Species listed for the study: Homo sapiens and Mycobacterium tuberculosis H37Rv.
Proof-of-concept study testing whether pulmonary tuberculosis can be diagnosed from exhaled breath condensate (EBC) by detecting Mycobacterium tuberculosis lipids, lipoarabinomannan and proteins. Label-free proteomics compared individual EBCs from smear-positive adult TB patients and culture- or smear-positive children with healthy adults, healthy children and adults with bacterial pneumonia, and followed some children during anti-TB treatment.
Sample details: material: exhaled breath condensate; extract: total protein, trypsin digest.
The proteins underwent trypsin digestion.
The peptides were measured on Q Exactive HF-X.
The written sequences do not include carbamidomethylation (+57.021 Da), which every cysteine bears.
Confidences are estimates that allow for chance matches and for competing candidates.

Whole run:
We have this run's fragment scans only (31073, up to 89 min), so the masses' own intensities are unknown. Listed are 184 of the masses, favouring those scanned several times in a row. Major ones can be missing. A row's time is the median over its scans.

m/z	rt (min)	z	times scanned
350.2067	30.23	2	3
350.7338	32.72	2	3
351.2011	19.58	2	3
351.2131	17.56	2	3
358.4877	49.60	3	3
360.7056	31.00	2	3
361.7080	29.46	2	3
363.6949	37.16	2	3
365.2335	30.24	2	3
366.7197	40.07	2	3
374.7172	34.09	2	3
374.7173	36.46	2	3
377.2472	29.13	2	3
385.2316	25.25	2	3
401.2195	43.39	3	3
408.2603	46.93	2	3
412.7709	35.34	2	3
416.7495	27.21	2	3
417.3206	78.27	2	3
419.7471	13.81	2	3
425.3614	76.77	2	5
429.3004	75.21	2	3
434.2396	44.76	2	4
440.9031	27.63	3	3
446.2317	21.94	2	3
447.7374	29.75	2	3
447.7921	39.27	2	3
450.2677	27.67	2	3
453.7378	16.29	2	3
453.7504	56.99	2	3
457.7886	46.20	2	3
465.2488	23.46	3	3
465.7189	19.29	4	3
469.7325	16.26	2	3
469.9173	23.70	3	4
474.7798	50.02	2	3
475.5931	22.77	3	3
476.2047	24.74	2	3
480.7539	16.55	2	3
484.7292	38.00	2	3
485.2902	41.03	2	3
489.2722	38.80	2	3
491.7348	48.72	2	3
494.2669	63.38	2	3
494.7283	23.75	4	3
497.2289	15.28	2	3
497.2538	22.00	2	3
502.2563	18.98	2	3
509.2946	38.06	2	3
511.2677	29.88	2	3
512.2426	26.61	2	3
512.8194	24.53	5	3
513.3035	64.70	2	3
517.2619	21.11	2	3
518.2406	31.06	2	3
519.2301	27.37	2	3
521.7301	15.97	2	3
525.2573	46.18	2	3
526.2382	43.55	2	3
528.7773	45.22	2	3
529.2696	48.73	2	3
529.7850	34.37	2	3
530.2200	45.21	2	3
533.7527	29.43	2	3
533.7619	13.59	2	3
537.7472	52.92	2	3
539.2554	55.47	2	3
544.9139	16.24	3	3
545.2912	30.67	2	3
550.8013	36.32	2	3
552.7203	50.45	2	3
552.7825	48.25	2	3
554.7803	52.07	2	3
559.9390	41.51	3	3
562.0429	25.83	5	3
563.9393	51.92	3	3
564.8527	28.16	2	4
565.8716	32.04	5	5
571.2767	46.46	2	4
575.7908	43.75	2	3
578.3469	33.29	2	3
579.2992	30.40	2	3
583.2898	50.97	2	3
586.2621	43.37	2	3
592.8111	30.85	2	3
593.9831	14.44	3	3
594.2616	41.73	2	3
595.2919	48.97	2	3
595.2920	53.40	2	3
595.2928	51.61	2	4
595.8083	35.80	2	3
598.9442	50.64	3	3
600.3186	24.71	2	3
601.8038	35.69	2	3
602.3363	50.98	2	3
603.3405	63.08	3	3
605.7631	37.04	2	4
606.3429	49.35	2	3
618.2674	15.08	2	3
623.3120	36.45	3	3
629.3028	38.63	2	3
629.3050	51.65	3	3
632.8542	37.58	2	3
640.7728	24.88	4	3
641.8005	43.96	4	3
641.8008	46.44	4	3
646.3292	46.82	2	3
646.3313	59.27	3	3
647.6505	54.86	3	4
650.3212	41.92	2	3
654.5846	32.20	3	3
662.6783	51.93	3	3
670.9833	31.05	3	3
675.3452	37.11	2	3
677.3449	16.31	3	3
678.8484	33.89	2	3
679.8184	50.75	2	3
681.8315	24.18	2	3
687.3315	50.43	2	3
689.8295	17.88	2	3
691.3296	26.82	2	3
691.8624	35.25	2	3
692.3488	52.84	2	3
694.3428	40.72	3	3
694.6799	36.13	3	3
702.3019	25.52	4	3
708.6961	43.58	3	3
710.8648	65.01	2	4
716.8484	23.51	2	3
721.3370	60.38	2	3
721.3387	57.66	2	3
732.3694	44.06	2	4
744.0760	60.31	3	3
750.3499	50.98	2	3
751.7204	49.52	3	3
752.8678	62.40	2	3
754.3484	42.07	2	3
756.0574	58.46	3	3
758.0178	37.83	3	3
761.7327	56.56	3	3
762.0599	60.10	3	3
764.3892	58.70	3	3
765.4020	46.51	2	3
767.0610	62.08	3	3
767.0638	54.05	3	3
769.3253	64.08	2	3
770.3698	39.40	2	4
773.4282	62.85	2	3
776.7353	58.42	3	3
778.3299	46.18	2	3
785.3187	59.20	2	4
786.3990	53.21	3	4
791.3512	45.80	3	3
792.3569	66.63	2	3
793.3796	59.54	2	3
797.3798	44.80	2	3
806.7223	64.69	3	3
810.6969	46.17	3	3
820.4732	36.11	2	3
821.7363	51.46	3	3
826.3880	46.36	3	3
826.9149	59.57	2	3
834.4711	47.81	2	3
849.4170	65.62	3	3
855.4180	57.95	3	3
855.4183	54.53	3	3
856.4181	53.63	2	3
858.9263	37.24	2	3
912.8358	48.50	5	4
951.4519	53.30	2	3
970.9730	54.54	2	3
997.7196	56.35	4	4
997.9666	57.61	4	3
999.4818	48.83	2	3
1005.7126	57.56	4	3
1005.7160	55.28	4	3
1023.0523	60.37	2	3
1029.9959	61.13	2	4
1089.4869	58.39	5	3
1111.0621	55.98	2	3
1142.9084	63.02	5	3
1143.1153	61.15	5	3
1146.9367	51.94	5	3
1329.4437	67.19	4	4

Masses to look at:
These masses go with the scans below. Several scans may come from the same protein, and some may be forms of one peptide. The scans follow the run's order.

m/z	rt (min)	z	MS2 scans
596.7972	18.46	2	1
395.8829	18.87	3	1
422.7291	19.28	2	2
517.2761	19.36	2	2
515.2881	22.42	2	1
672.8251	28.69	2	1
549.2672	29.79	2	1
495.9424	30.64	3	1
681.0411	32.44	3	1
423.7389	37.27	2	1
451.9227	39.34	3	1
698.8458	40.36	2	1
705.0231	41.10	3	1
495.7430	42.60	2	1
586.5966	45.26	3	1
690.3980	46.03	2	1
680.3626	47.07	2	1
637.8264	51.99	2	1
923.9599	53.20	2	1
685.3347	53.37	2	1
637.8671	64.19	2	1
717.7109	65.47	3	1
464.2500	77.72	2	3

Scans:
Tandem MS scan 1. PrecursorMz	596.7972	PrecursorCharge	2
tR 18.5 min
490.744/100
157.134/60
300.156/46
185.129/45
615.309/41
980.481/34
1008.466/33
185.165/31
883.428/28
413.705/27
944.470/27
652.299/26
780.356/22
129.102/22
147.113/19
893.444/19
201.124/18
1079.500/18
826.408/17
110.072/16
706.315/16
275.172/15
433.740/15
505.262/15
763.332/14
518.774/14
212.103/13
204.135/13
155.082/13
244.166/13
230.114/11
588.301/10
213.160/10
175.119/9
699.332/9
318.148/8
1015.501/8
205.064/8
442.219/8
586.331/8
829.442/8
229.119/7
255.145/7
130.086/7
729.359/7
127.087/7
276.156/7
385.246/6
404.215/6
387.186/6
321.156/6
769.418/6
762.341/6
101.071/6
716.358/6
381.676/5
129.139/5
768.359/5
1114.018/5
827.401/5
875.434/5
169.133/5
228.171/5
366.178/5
Possible peptides:
#1 LADLQM[Oxidation]TQEK 0.99
Source protein: Probable acyl-CoA dehydrogenase FadE1 (fadE1, P96808, Mycobacterium tuberculosis)
Labelled peaks: a2+ 157.13; b3+ 300.16; b2+ 185.13; y8+ 1008.47; y8-CH4SO+ 944.47; y5+ 652.30; y6+ 780.36; y1-H2O+ 129.10; y1+ 147.11; y7+ 893.44; y9+ 1079.50; y4+ 505.26; y6-NH3+ 763.33; y5-CH4SO+ 588.30; y9-CH4SO+ 1015.50; y7-CH4SO+ 829.44; y1-NH3+ 130.09; y2+ 276.16; y3+ 404.22; y3-NH3+ 387.19; y6-H2O+ 762.34; imm Q 101.07; y6-CH4SO+ 716.36; y6-H2O++ 381.68; y7-H2O+ 875.43
Further peaks fit a co-eluting peptide: IVPGPNPQDGAK, charge 2, m/z 596.82; its peaks: b2+ 213.16; y3+ 275.17; y6+ 615.31; y7+ 729.36; y8+ 826.41; y9+ 883.43; y10+ 980.48

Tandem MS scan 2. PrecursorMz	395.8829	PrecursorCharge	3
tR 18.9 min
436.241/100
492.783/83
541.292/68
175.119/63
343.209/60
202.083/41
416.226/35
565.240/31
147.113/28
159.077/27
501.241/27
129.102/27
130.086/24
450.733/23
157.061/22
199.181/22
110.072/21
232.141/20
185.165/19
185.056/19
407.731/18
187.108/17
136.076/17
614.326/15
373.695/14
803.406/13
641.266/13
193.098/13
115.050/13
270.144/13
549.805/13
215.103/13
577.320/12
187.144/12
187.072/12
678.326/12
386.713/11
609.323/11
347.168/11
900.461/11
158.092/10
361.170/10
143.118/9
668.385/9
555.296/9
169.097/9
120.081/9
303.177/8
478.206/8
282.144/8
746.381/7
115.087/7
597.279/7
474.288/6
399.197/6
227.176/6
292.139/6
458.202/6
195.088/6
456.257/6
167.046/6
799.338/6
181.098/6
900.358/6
Possible peptides:
#1 SNLGELRPGSR 0.99
Source protein: Riboflavin synthase (ribE, P9WK35, Mycobacterium tuberculosis)
Labelled peaks: y8++ 436.24; y9++ 492.78; y10-NH3++ 541.29; y1+ 175.12; y6++ 343.21; b2+ 202.08; y4+ 416.23; int GE-CO 159.08; b2-NH3+ 185.06; y7++ 407.73; y10++ 549.81; int GE 187.07; y1-NH3+ 158.09; y6-NH3+ 668.39; y5-NH3+ 555.30; y4-NH3+ 399.20; int GELR 456.26

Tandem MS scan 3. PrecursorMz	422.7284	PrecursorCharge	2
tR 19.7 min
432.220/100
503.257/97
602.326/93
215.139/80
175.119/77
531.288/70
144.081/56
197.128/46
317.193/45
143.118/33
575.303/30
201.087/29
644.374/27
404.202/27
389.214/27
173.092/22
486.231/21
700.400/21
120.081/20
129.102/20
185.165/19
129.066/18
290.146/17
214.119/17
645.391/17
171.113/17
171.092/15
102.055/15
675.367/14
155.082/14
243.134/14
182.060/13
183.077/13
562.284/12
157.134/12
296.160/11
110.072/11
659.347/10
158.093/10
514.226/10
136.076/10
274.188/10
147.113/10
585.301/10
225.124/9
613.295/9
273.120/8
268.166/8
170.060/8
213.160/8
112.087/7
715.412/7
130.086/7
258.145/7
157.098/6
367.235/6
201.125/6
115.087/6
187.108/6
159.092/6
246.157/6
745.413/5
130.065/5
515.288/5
Possible peptides:
#1 EALVDAAR 0.99
Source protein: Riboflavin synthase (ribE, P9WK35, Mycobacterium tuberculosis)
Labelled peaks: y4+ 432.22; y1+ 175.12; y5+ 531.29; y3+ 317.19; b2+ 201.09; y6+ 644.37; a2+ 173.09; a1+ 102.06; b2-H2O+ 183.08; b3-H2O+ 296.16; y1-NH3+ 158.09; imm R-NH3 112.09; y7+ 715.41; y2+ 246.16

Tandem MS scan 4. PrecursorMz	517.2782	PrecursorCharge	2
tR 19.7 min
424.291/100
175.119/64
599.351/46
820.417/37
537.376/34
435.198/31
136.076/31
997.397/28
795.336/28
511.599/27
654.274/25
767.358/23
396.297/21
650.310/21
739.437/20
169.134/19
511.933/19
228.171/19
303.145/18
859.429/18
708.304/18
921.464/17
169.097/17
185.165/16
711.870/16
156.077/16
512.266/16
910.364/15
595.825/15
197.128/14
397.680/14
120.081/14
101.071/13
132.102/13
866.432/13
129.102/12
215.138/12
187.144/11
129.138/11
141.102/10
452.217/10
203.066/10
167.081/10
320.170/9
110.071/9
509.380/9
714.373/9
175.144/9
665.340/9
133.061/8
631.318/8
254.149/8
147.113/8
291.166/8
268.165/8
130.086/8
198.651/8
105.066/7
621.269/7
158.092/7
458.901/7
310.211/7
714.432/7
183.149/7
Possible peptides:
#1 YRDPVLDR 0.90
Source protein: Glutamine--fructose-6-phosphate aminotransferase [isomerizing] (glmS, P9WN49, Mycobacterium tuberculosis)
Labelled peaks: y1+ 175.12; y5+ 599.35; b3+ 435.20; imm Y 136.08; b2-NH3+ 303.15; b7+ 859.43; b2+ 320.17; y6+ 714.37; b5+ 631.32; y1-NH3+ 158.09; int PVL 310.21

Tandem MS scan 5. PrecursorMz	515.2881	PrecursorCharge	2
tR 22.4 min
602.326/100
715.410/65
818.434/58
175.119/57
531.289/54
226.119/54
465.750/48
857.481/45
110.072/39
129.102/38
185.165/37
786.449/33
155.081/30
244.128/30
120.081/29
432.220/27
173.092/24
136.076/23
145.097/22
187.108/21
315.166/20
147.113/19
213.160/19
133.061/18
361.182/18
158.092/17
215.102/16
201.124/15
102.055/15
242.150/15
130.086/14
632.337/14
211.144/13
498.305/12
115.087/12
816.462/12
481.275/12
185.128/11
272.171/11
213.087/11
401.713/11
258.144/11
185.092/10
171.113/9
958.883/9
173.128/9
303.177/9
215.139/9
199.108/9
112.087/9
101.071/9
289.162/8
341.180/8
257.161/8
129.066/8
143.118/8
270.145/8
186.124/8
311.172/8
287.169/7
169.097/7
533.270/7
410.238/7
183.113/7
Possible peptides:
#1 ATAALAVAGER 0.99
Source protein: Possible conserved membrane protein (Rv0531, O06397, Mycobacterium tuberculosis)
Labelled peaks: y6+ 602.33; y7+ 715.41; y1+ 175.12; y5+ 531.29; b3-H2O+ 226.12; y9+ 857.48; y8+ 786.45; b2-H2O+ 155.08; b3+ 244.13; y4+ 432.22; b2+ 173.09; a2+ 145.10; b4+ 315.17; y3+ 361.18; y1-NH3+ 158.09; imm E 102.06; int AVA 242.15; b6-H2O+ 481.28; int AL 185.13; int AV 171.11; imm R-NH3 112.09; int AG-CO 101.07; int AG 129.07; int AV-CO 143.12; a4+ 287.17; b5-H2O+ 410.24

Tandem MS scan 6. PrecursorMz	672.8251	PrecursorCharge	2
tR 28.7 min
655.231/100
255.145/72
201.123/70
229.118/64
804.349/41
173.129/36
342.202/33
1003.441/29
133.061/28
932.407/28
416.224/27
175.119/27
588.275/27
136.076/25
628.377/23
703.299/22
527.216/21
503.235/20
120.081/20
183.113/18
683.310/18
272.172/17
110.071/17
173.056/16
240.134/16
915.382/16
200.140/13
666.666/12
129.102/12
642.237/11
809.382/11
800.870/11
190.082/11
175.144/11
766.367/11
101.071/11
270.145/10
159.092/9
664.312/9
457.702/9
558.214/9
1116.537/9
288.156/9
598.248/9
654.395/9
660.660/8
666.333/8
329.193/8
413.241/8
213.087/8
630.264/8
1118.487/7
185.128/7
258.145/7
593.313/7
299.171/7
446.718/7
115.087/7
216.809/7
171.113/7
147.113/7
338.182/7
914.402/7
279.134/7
Possible peptides:
#1 DLLAQTN[Deamidated]GDSPGR 0.99
Source protein: Large-conductance mechanosensitive channel (mscL, P9WJN5, Mycobacterium tuberculosis)
Labelled peaks: a2+ 201.12; b2+ 229.12; y8+ 804.35; b3+ 342.20; y10+ 1003.44; y9+ 932.41; y4+ 416.22; y1+ 175.12; y6+ 588.28; y7+ 703.30; y9-NH3+ 915.38; imm Q 101.07; precursor-NH3++ 664.31; y9-H2O++ 457.70; y11+ 1116.54; y3+ 329.19; b4+ 413.24; y9-H2O+ 914.40

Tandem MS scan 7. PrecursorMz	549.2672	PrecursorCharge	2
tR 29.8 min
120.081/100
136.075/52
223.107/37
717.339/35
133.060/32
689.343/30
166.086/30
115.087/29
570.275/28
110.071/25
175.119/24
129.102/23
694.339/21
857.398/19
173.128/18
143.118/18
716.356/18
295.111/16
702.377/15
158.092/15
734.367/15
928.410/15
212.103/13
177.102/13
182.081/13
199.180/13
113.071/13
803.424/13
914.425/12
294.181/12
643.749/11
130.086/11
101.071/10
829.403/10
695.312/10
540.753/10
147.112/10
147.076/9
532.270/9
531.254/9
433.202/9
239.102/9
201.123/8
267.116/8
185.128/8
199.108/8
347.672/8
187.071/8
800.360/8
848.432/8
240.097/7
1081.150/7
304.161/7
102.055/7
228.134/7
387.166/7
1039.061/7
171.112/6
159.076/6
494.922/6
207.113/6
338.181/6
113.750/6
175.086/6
Possible peptides:
#1 M[Oxidation]FTGIVEER 0.99
Source protein: Riboflavin synthase (ribE, P9WK35, Mycobacterium tuberculosis)
Labelled peaks: imm F 120.08; y1+ 175.12; b2+ 295.11; y6+ 702.38; y1-NH3+ 158.09; y7+ 803.42; precursor-NH3++ 540.75; y4+ 532.27; y3+ 433.20; a2+ 267.12; y2+ 304.16; imm E 102.06

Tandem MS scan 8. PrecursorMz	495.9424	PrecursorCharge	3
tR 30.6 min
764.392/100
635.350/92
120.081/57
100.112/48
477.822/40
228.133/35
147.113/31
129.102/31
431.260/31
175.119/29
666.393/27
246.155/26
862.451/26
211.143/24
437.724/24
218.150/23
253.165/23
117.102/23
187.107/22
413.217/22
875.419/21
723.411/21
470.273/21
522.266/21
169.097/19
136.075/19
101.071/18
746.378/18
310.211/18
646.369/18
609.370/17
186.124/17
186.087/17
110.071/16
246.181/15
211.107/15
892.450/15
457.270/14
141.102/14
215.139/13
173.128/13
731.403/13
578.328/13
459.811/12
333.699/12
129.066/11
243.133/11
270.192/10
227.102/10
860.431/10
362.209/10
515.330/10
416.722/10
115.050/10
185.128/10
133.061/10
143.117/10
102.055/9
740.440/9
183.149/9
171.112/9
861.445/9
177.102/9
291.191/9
Possible peptides:
#1 LRPELGGQGFGQVK 0.99
Source protein: Probable acyl-CoA dehydrogenase FadE1 (fadE1, P96808, Mycobacterium tuberculosis)
Labelled peaks: y6+ 635.35; imm F 120.08; int LGG 228.13; y1+ 147.11; y1-H2O+ 129.10; y4+ 431.26; b3-H2O++ 175.12; b6+ 666.39; b2-NH3+ 253.17; b7+ 723.41; imm Q 101.07; y7-NH3+ 746.38; b5+ 609.37; y2+ 246.18; y5+ 578.33; b6++ 333.70; b2+ 270.19; y9-NH3+ 860.43; b7++ 362.21; imm E 102.06

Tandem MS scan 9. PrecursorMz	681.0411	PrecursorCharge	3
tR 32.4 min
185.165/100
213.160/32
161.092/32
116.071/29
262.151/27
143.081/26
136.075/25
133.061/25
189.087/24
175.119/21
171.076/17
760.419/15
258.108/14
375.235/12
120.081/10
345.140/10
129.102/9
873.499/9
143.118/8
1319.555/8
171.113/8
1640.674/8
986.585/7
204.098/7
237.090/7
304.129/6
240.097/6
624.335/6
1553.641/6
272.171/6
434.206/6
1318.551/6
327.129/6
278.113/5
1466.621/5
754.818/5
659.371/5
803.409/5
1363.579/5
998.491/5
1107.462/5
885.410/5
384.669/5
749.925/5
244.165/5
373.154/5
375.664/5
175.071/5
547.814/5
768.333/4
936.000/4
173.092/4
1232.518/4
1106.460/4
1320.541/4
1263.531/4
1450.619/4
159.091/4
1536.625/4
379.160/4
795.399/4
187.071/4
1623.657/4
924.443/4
Possible peptides:
#1 VAPGM[Oxidation]APQSTVLLTTADKPK 0.90
Source protein: ESX-1 secretion system protein EccE1 (eccE1, P9WJE9, Mycobacterium tuberculosis)
Labelled peaks: y7+ 760.42; y1-H2O+ 129.10; y8+ 873.50; a2+ 143.12; b2+ 171.11; y9+ 986.59; y18+++ 624.34; y6+ 659.37; y14++ 749.93; y2+ 244.17; y18++ 936.00

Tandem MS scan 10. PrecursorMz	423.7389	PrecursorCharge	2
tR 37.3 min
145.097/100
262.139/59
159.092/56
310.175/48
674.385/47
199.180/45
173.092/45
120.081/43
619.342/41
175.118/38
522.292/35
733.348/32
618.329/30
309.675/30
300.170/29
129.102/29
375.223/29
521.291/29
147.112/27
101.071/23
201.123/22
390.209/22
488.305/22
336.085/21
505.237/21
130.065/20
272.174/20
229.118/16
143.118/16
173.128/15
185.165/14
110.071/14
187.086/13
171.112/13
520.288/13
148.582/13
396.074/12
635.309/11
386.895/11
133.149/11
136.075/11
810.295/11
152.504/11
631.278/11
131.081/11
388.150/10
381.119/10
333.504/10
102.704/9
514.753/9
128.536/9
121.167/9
Possible peptides:
#1 TAWLIDK 0.99
Source protein: Probable acyl-CoA dehydrogenase FadE1 (fadE1, P96808, Mycobacterium tuberculosis)
Labelled peaks: a2+ 145.10; y2+ 262.14; imm W 159.09; y5+ 674.39; b2+ 173.09; y1-H2O+ 129.10; y3+ 375.22; y1+ 147.11; y4+ 488.31

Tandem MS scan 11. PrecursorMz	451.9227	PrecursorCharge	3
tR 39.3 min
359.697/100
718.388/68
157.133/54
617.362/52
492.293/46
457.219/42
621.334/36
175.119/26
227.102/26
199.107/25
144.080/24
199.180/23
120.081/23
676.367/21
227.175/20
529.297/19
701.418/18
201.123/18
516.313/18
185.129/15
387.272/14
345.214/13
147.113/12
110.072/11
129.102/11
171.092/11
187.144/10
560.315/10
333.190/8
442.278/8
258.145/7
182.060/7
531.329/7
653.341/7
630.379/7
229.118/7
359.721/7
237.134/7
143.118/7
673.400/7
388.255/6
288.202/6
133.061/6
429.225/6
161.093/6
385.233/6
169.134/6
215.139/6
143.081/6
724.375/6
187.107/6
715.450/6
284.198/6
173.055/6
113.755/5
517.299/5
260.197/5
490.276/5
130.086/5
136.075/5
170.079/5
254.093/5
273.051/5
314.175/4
Possible peptides:
#1 HVGYPVALEGALK 0.90
Source protein: Glutamine--fructose-6-phosphate aminotransferase [isomerizing] (glmS, P9WN49, Mycobacterium tuberculosis)
Labelled peaks: b4+ 457.22; y7+ 701.42; y1+ 147.11; imm H 110.07; y1-H2O+ 129.10; b6+ 653.34; y6+ 630.38; b2+ 237.13; y4+ 388.26; a4+ 429.23; b7+ 724.38; y5+ 517.30; y2+ 260.20; y1-NH3+ 130.09; imm Y 136.08

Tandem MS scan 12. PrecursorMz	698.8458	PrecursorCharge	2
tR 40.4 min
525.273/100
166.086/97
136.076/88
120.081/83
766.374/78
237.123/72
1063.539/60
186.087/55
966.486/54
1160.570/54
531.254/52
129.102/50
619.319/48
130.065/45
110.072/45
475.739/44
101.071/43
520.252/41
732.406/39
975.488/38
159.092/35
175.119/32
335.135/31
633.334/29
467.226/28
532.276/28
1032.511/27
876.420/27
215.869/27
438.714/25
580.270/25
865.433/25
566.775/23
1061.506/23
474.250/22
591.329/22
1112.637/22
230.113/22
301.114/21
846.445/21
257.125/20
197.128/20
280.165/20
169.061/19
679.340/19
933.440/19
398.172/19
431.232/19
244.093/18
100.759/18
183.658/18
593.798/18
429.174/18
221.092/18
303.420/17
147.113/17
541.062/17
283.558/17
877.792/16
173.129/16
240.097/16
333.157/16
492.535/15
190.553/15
Possible peptides:
#1 VPADHVLGGEGQAF 0.99
Source protein: Probable acyl-CoA dehydrogenase FadE1 (fadE1, P96808, Mycobacterium tuberculosis)
Labelled peaks: y1+ 166.09; imm F 120.08; y2+ 237.12; b12+ 1160.57; b6+ 619.32; imm H 110.07; imm Q 101.07; b5+ 520.25; b7+ 732.41; b10+ 975.49; int PADHVL 633.33; b11+ 1032.51; int GGEG 301.11; b9+ 846.45; int GQA 257.13; b2+ 197.13; int GGE 244.09

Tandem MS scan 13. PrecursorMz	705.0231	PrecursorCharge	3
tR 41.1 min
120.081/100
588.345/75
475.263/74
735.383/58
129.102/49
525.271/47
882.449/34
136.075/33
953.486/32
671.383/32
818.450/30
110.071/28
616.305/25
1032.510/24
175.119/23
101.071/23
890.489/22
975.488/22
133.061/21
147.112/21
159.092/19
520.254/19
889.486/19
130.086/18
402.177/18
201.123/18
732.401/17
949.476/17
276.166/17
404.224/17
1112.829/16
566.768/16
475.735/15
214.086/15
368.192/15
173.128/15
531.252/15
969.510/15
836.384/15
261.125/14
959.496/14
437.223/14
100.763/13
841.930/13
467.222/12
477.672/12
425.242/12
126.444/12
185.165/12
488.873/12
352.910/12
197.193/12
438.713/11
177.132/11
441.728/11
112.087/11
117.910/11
Against scan 12, this peptide measures about 716.37 Da heavier. Recurring here: scan 12's b5+, b7+, b10+ and b11+. Moved by the same mass: that scan's y1+ to 882.45 (y7+ here), y2+ to 953.49 (y8+ here).
Possible peptides:
#1 VPADHVLGGEGQAFM[Oxidation]IAQTR 0.99
Source protein: Probable acyl-CoA dehydrogenase FadE1 (fadE1, P96808, Mycobacterium tuberculosis)
Labelled peaks: imm F 120.08; y5+ 588.35; y4+ 475.26; y6+ 735.38; y7+ 882.45; y8+ 953.49; y6-CH4SO+ 671.38; y7-CH4SO+ 818.45; imm H 110.07; b13++ 616.31; b11+ 1032.51; y1+ 175.12; imm Q 101.07; b10+ 975.49; b5+ 520.25; y8-CH4SO+ 889.49; b7+ 732.40; y2+ 276.17; y3+ 404.22; y6++ 368.19; int M[Oxidation]I 261.13; y7++ 441.73; imm R-NH3 112.09

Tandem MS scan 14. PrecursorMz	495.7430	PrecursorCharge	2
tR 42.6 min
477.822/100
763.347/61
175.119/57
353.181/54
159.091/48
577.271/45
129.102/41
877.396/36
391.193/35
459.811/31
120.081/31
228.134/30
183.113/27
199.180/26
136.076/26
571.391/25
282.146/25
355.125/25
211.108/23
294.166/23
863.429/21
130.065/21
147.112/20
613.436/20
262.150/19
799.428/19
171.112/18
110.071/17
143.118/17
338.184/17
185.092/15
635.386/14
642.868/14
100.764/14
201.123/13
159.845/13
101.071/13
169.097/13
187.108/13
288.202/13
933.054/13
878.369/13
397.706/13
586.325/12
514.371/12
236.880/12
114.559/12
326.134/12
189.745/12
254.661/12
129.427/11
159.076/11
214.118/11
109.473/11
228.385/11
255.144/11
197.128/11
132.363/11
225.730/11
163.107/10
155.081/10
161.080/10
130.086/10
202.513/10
Possible peptides:
#1 LNWWESR 0.99
Source protein: Probable uroporphyrin-III C-methyltransferase HemD (Uroporphyrinogen III methylase) (Urogen III methylase) (SUMT) (Urogen III methylase) (UROM) (hemD, Q6MX34, Mycobacterium tuberculosis)
Labelled peaks: y5+ 763.35; y1+ 175.12; imm W 159.09; y4+ 577.27; y6+ 877.40; y3+ 391.19; b2+ 228.13; b2-NH3+ 211.11; y2+ 262.15

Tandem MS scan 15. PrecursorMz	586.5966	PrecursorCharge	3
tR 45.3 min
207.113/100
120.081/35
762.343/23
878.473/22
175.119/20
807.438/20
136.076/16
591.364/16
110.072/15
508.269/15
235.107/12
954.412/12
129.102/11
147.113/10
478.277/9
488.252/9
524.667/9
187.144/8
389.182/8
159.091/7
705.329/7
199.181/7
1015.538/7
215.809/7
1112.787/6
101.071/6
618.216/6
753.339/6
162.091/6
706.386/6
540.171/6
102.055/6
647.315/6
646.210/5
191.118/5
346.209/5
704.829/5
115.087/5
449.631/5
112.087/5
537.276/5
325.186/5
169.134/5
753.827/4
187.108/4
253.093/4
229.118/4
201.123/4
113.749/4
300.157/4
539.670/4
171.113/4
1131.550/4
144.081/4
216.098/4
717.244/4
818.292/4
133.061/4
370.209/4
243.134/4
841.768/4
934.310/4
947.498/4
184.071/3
Possible peptides:
#1 SFDDYDHATDIGFVR 0.99
Source protein: ESX-1 secretion system protein EccE1 (eccE1, P9WJE9, Mycobacterium tuberculosis)
Labelled peaks: a2+ 207.11; imm F 120.08; y13++ 762.34; y8+ 878.47; y1+ 175.12; y7+ 807.44; imm Y 136.08; y5+ 591.36; imm H 110.07; y9++ 508.27; b2+ 235.11; y4+ 478.28; y12++ isotope 705.33; y9+ 1015.54; y13-H2O++ 753.34; y6+ 706.39; y11++ 647.32; y12++ 704.83; imm R-NH3 112.09; y13-NH3++ 753.83; int DH 253.09; int DI 229.12; int DI-CO 201.12; int IG 171.11

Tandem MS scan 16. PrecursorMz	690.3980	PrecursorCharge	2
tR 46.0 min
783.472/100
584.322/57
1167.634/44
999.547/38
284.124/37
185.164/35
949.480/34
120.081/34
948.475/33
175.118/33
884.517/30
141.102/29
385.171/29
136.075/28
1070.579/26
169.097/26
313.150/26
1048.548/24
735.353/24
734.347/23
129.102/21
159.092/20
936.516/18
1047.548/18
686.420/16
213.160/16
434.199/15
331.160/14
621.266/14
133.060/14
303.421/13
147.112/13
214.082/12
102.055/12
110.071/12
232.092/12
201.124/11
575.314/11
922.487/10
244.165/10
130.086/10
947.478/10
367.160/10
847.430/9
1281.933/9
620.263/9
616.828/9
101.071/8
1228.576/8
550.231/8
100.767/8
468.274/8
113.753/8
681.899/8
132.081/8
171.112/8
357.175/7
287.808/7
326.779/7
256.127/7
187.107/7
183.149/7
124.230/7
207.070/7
Possible peptides:
#1 IVPADTPGIEIVR 0.99
Source protein: Probable acyl-CoA dehydrogenase FadE1 (fadE1, P96808, Mycobacterium tuberculosis)
Labelled peaks: y7+ 783.47; y11++ 584.32; y11+ 1167.63; y9+ 999.55; int PAD 284.12; a2+ 185.16; y1+ 175.12; y8+ 884.52; int PADT 385.17; y10+ 1070.58; y6+ 686.42; b2+ 213.16; imm E 102.06; y11-H2O++ 575.31; int TPG 256.13

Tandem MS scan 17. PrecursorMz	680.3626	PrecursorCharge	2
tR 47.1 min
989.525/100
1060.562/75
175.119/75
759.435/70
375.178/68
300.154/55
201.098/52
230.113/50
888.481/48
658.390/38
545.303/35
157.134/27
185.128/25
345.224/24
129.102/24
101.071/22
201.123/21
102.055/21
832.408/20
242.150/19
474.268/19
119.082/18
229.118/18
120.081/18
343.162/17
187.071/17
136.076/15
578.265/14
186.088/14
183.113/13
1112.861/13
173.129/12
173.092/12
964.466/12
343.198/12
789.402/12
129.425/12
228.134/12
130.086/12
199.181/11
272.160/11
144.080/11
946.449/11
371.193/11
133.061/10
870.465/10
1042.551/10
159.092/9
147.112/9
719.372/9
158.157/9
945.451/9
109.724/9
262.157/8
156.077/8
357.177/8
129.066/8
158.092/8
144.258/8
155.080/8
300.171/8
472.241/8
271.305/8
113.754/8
Possible peptides:
#1 ADIATETLAEGLR 0.99
Source protein: Probable uroporphyrin-III C-methyltransferase HemD (Uroporphyrinogen III methylase) (Urogen III methylase) (SUMT) (Urogen III methylase) (UROM) (hemD, Q6MX34, Mycobacterium tuberculosis)
Labelled peaks: y9+ 989.53; y10+ 1060.56; y1+ 175.12; y7+ 759.44; b3+ 300.15; y8+ 888.48; y6+ 658.39; y5+ 545.30; int IA-CO 157.13; int IA 185.13; y3+ 345.22; int DI-CO 201.12; imm E 102.06; y4+ 474.27; int DI 229.12; b2+ 187.07; int AT 173.09; a4+ 343.20; a3+ 272.16; b4+ 371.19; y8-H2O+ 870.47; y10-H2O+ 1042.55; y1-NH3+ 158.09; int AT-H2O 155.08; b5+ 472.24

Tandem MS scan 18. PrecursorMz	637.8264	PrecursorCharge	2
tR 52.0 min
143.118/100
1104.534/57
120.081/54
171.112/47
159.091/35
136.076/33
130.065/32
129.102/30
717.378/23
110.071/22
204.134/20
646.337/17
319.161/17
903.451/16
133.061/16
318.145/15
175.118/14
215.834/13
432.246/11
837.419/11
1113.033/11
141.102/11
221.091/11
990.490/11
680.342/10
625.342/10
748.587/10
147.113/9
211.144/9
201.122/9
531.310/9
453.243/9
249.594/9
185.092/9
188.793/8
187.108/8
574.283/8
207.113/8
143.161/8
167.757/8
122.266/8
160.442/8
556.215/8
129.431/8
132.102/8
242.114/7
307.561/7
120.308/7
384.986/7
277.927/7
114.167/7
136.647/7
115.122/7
Possible peptides:
#1 AVGGSWADVLDGK 0.90
Source protein: Putative S-adenosyl-L-methionine-dependent methyltransferase Rv0281 (Rv0281, P9WFI9, Mycobacterium tuberculosis)
Labelled peaks: a2+ 143.12; y11+ 1104.53; b2+ 171.11; imm W 159.09; y1-H2O+ 129.10; y7+ 717.38; y2+ 204.13; y6+ 646.34; y3+ 319.16; y8+ 903.45; y4+ 432.25; y9+ 990.49; y1+ 147.11; y5+ 531.31; y2-NH3+ 187.11

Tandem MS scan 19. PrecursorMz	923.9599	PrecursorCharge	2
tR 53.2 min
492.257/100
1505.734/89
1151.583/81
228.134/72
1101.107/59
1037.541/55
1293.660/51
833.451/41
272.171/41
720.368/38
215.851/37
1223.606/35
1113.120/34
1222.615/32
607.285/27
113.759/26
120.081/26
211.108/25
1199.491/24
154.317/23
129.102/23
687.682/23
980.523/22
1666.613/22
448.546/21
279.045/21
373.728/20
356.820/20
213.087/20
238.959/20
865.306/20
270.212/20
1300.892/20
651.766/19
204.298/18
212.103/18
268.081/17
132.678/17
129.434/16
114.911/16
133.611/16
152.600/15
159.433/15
Possible peptides:
#1 LNNPDAANGFILDGYPR 0.99
Source protein: Adenylate kinase (adk, P9WKF5, Mycobacterium tuberculosis)
Labelled peaks: y4+ 492.26; y14+ 1505.73; y10+ 1151.58; b2+ 228.13; y9+ 1037.54; y12+ 1293.66; y7+ 833.45; y2+ 272.17; y6+ 720.37; b12-NH3+ 1223.61; y11+ 1222.62; y5+ 607.29; imm F 120.08; b2-NH3+ 211.11; y8+ 980.52; int PD 213.09; int NP 212.10

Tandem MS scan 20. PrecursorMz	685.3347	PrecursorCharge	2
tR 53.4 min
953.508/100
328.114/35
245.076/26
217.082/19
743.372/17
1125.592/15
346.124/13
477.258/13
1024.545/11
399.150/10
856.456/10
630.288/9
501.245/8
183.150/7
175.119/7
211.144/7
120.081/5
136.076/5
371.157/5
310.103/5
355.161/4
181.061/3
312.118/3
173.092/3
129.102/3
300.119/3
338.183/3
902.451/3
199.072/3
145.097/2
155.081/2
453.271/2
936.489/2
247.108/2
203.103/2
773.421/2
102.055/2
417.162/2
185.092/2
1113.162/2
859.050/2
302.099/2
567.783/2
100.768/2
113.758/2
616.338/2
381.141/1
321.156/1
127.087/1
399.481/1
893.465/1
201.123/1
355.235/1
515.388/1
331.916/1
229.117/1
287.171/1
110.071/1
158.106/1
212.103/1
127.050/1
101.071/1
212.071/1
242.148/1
Possible peptides:
#1 DETAPLLEYYR 0.99
Source protein: Adenylate kinase (adk, P9WKF5, Mycobacterium tuberculosis)
Labelled peaks: y7+ 953.51; b3-H2O+ 328.11; b2+ 245.08; a2+ 217.08; y5+ 743.37; y9+ 1125.59; b3+ 346.12; y7++ 477.26; y8+ 1024.55; b4-H2O+ 399.15; y6+ 856.46; y4+ 630.29; y3+ 501.25; int PL-CO 183.15; y1+ 175.12; int PL 211.14; imm Y 136.08; int TA 173.09; y2+ 338.18; int TA-CO 145.10; int TA-H2O 155.08; int PLLE 453.27; y7-NH3+ 936.49; imm E 102.06; b4+ 417.16; int PLLEY 616.34; y2-NH3+ 321.16

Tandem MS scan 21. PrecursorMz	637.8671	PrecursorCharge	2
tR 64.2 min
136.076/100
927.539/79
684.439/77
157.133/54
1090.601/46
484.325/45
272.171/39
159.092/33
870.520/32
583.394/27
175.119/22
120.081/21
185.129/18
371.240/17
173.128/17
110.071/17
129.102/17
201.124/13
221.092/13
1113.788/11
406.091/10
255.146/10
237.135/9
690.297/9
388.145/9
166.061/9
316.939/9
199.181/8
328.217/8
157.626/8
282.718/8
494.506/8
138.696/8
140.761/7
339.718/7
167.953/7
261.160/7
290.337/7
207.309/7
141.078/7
Possible peptides:
#1 ALYGWTVLVPR 0.99
Source protein: Probable uroporphyrin-III C-methyltransferase HemD (Uroporphyrinogen III methylase) (Urogen III methylase) (SUMT) (Urogen III methylase) (UROM) (hemD, Q6MX34, Mycobacterium tuberculosis)
Labelled peaks: imm Y 136.08; y8+ 927.54; y6+ 684.44; a2+ 157.13; y9+ 1090.60; y4+ 484.33; y2+ 272.17; imm W 159.09; y7+ 870.52; y5+ 583.39; y1+ 175.12; b2+ 185.13; y3+ 371.24; int TV-CO 173.13; int TV 201.12; int YG 221.09; y2-NH3+ 255.15

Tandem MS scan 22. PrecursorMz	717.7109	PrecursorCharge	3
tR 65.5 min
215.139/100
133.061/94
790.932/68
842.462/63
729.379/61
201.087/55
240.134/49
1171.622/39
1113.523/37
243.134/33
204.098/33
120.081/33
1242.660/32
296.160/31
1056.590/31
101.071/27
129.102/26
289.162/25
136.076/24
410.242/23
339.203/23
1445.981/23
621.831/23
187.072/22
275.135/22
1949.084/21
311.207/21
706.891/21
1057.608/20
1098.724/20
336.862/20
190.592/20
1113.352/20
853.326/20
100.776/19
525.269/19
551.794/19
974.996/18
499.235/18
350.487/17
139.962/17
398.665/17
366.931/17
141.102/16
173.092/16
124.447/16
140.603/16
Possible peptides:
#1 EIAEQPAAVADTLLGHFVGGR 0.90
Source protein: Glutamine--fructose-6-phosphate aminotransferase [isomerizing] (glmS, P9WN49, Mycobacterium tuberculosis)
Labelled peaks: a2+ 215.14; y16++ 790.93; y8+ 842.46; y7+ 729.38; int PAA 240.13; y11+ 1171.62; b2+ 243.13; imm F 120.08; y12+ 1242.66; b3-H2O+ 296.16; y10+ 1056.59; imm Q 101.07; y3+ 289.16; int PAAVA 410.24; int PAAV 339.20; y12++ 621.83; y14++ 706.89; int PAAVAD 525.27

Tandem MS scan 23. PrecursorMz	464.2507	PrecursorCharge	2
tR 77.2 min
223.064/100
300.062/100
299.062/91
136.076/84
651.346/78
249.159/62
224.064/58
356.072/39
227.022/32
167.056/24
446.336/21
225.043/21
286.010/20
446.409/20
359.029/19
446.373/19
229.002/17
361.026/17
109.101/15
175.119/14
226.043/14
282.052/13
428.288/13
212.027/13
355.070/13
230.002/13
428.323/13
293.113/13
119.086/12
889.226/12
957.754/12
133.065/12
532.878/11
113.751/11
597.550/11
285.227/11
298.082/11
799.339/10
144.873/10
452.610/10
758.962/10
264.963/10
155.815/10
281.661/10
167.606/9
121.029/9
Possible peptides: unassigned

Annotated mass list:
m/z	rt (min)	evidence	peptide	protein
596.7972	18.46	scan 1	LADLQM[Oxidation]TQEK	fadE1
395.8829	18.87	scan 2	SNLGELRPGSR	ribE
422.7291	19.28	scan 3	EALVDAAR	ribE
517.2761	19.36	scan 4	YRDPVLDR	glmS
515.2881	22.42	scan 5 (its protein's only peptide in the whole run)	ATAALAVAGER	Possible conserved membrane protein (O06397) (rests on one peptide)
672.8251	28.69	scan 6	DLLAQTN[Deamidated]GDSPGR	mscL
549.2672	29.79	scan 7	M[Oxidation]FTGIVEER	ribE
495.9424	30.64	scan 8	LRPELGGQGFGQVK	fadE1
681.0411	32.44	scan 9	VAPGM[Oxidation]APQSTVLLTTADKPK	eccE1
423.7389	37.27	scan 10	TAWLIDK	fadE1
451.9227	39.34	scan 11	HVGYPVALEGALK	glmS
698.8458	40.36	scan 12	VPADHVLGGEGQAF	fadE1
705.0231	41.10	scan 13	VPADHVLGGEGQAFM[Oxidation]IAQTR	fadE1
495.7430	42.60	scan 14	LNWWESR	hemD
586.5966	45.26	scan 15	SFDDYDHATDIGFVR	eccE1
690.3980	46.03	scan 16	IVPADTPGIEIVR	fadE1
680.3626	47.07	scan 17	ADIATETLAEGLR	hemD
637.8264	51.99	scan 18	AVGGSWADVLDGK	Rv0281
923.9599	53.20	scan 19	LNNPDAANGFILDGYPR	adk
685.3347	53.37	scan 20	DETAPLLEYYR	adk
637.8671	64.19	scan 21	ALYGWTVLVPR	hemD
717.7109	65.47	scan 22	EIAEQPAAVADTLLGHFVGGR	glmS
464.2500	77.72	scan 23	no label	-

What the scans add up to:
- Scans 1, 8, 10, 12, 13 and 16: 6 peptides of Probable acyl-CoA dehydrogenase FadE1 (fadE1, P96808, Mycobacterium tuberculosis). These scans cover residues 77-90, 212-224, 248-267, 304-313 and 331-337 of its 447 residues.
- Scans 2, 3 and 7: 3 peptides of Riboflavin synthase (ribE, P9WK35, Mycobacterium tuberculosis). These scans cover residues 1-9, 16-23 and 71-81 of its 201 residues.
- Scans 4, 11 and 22: 3 peptides of Glutamine--fructose-6-phosphate aminotransferase [isomerizing] (glmS, P9WN49, Mycobacterium tuberculosis). These scans cover residues 268-288, 344-351 and 485-497 of its 624 residues.
- Scans 9 and 15: 2 peptides of ESX-1 secretion system protein EccE1 (eccE1, P9WJE9, Mycobacterium tuberculosis). These scans cover residues 235-249 and 288-307 of its 462 residues.
- Scans 14, 17 and 21: 3 peptides of Probable uroporphyrin-III C-methyltransferase HemD (Uroporphyrinogen III methylase) (Urogen III methylase) (SUMT) (Urogen III methylase) (UROM) (hemD, Q6MX34, Mycobacterium tuberculosis). These scans cover residues 285-302 and 436-448 of its 565 residues.
- Scans 19 and 20: 2 peptides of Adenylate kinase (adk, P9WKF5, Mycobacterium tuberculosis). These scans cover residues 72-88 and 146-156 of its 181 residues.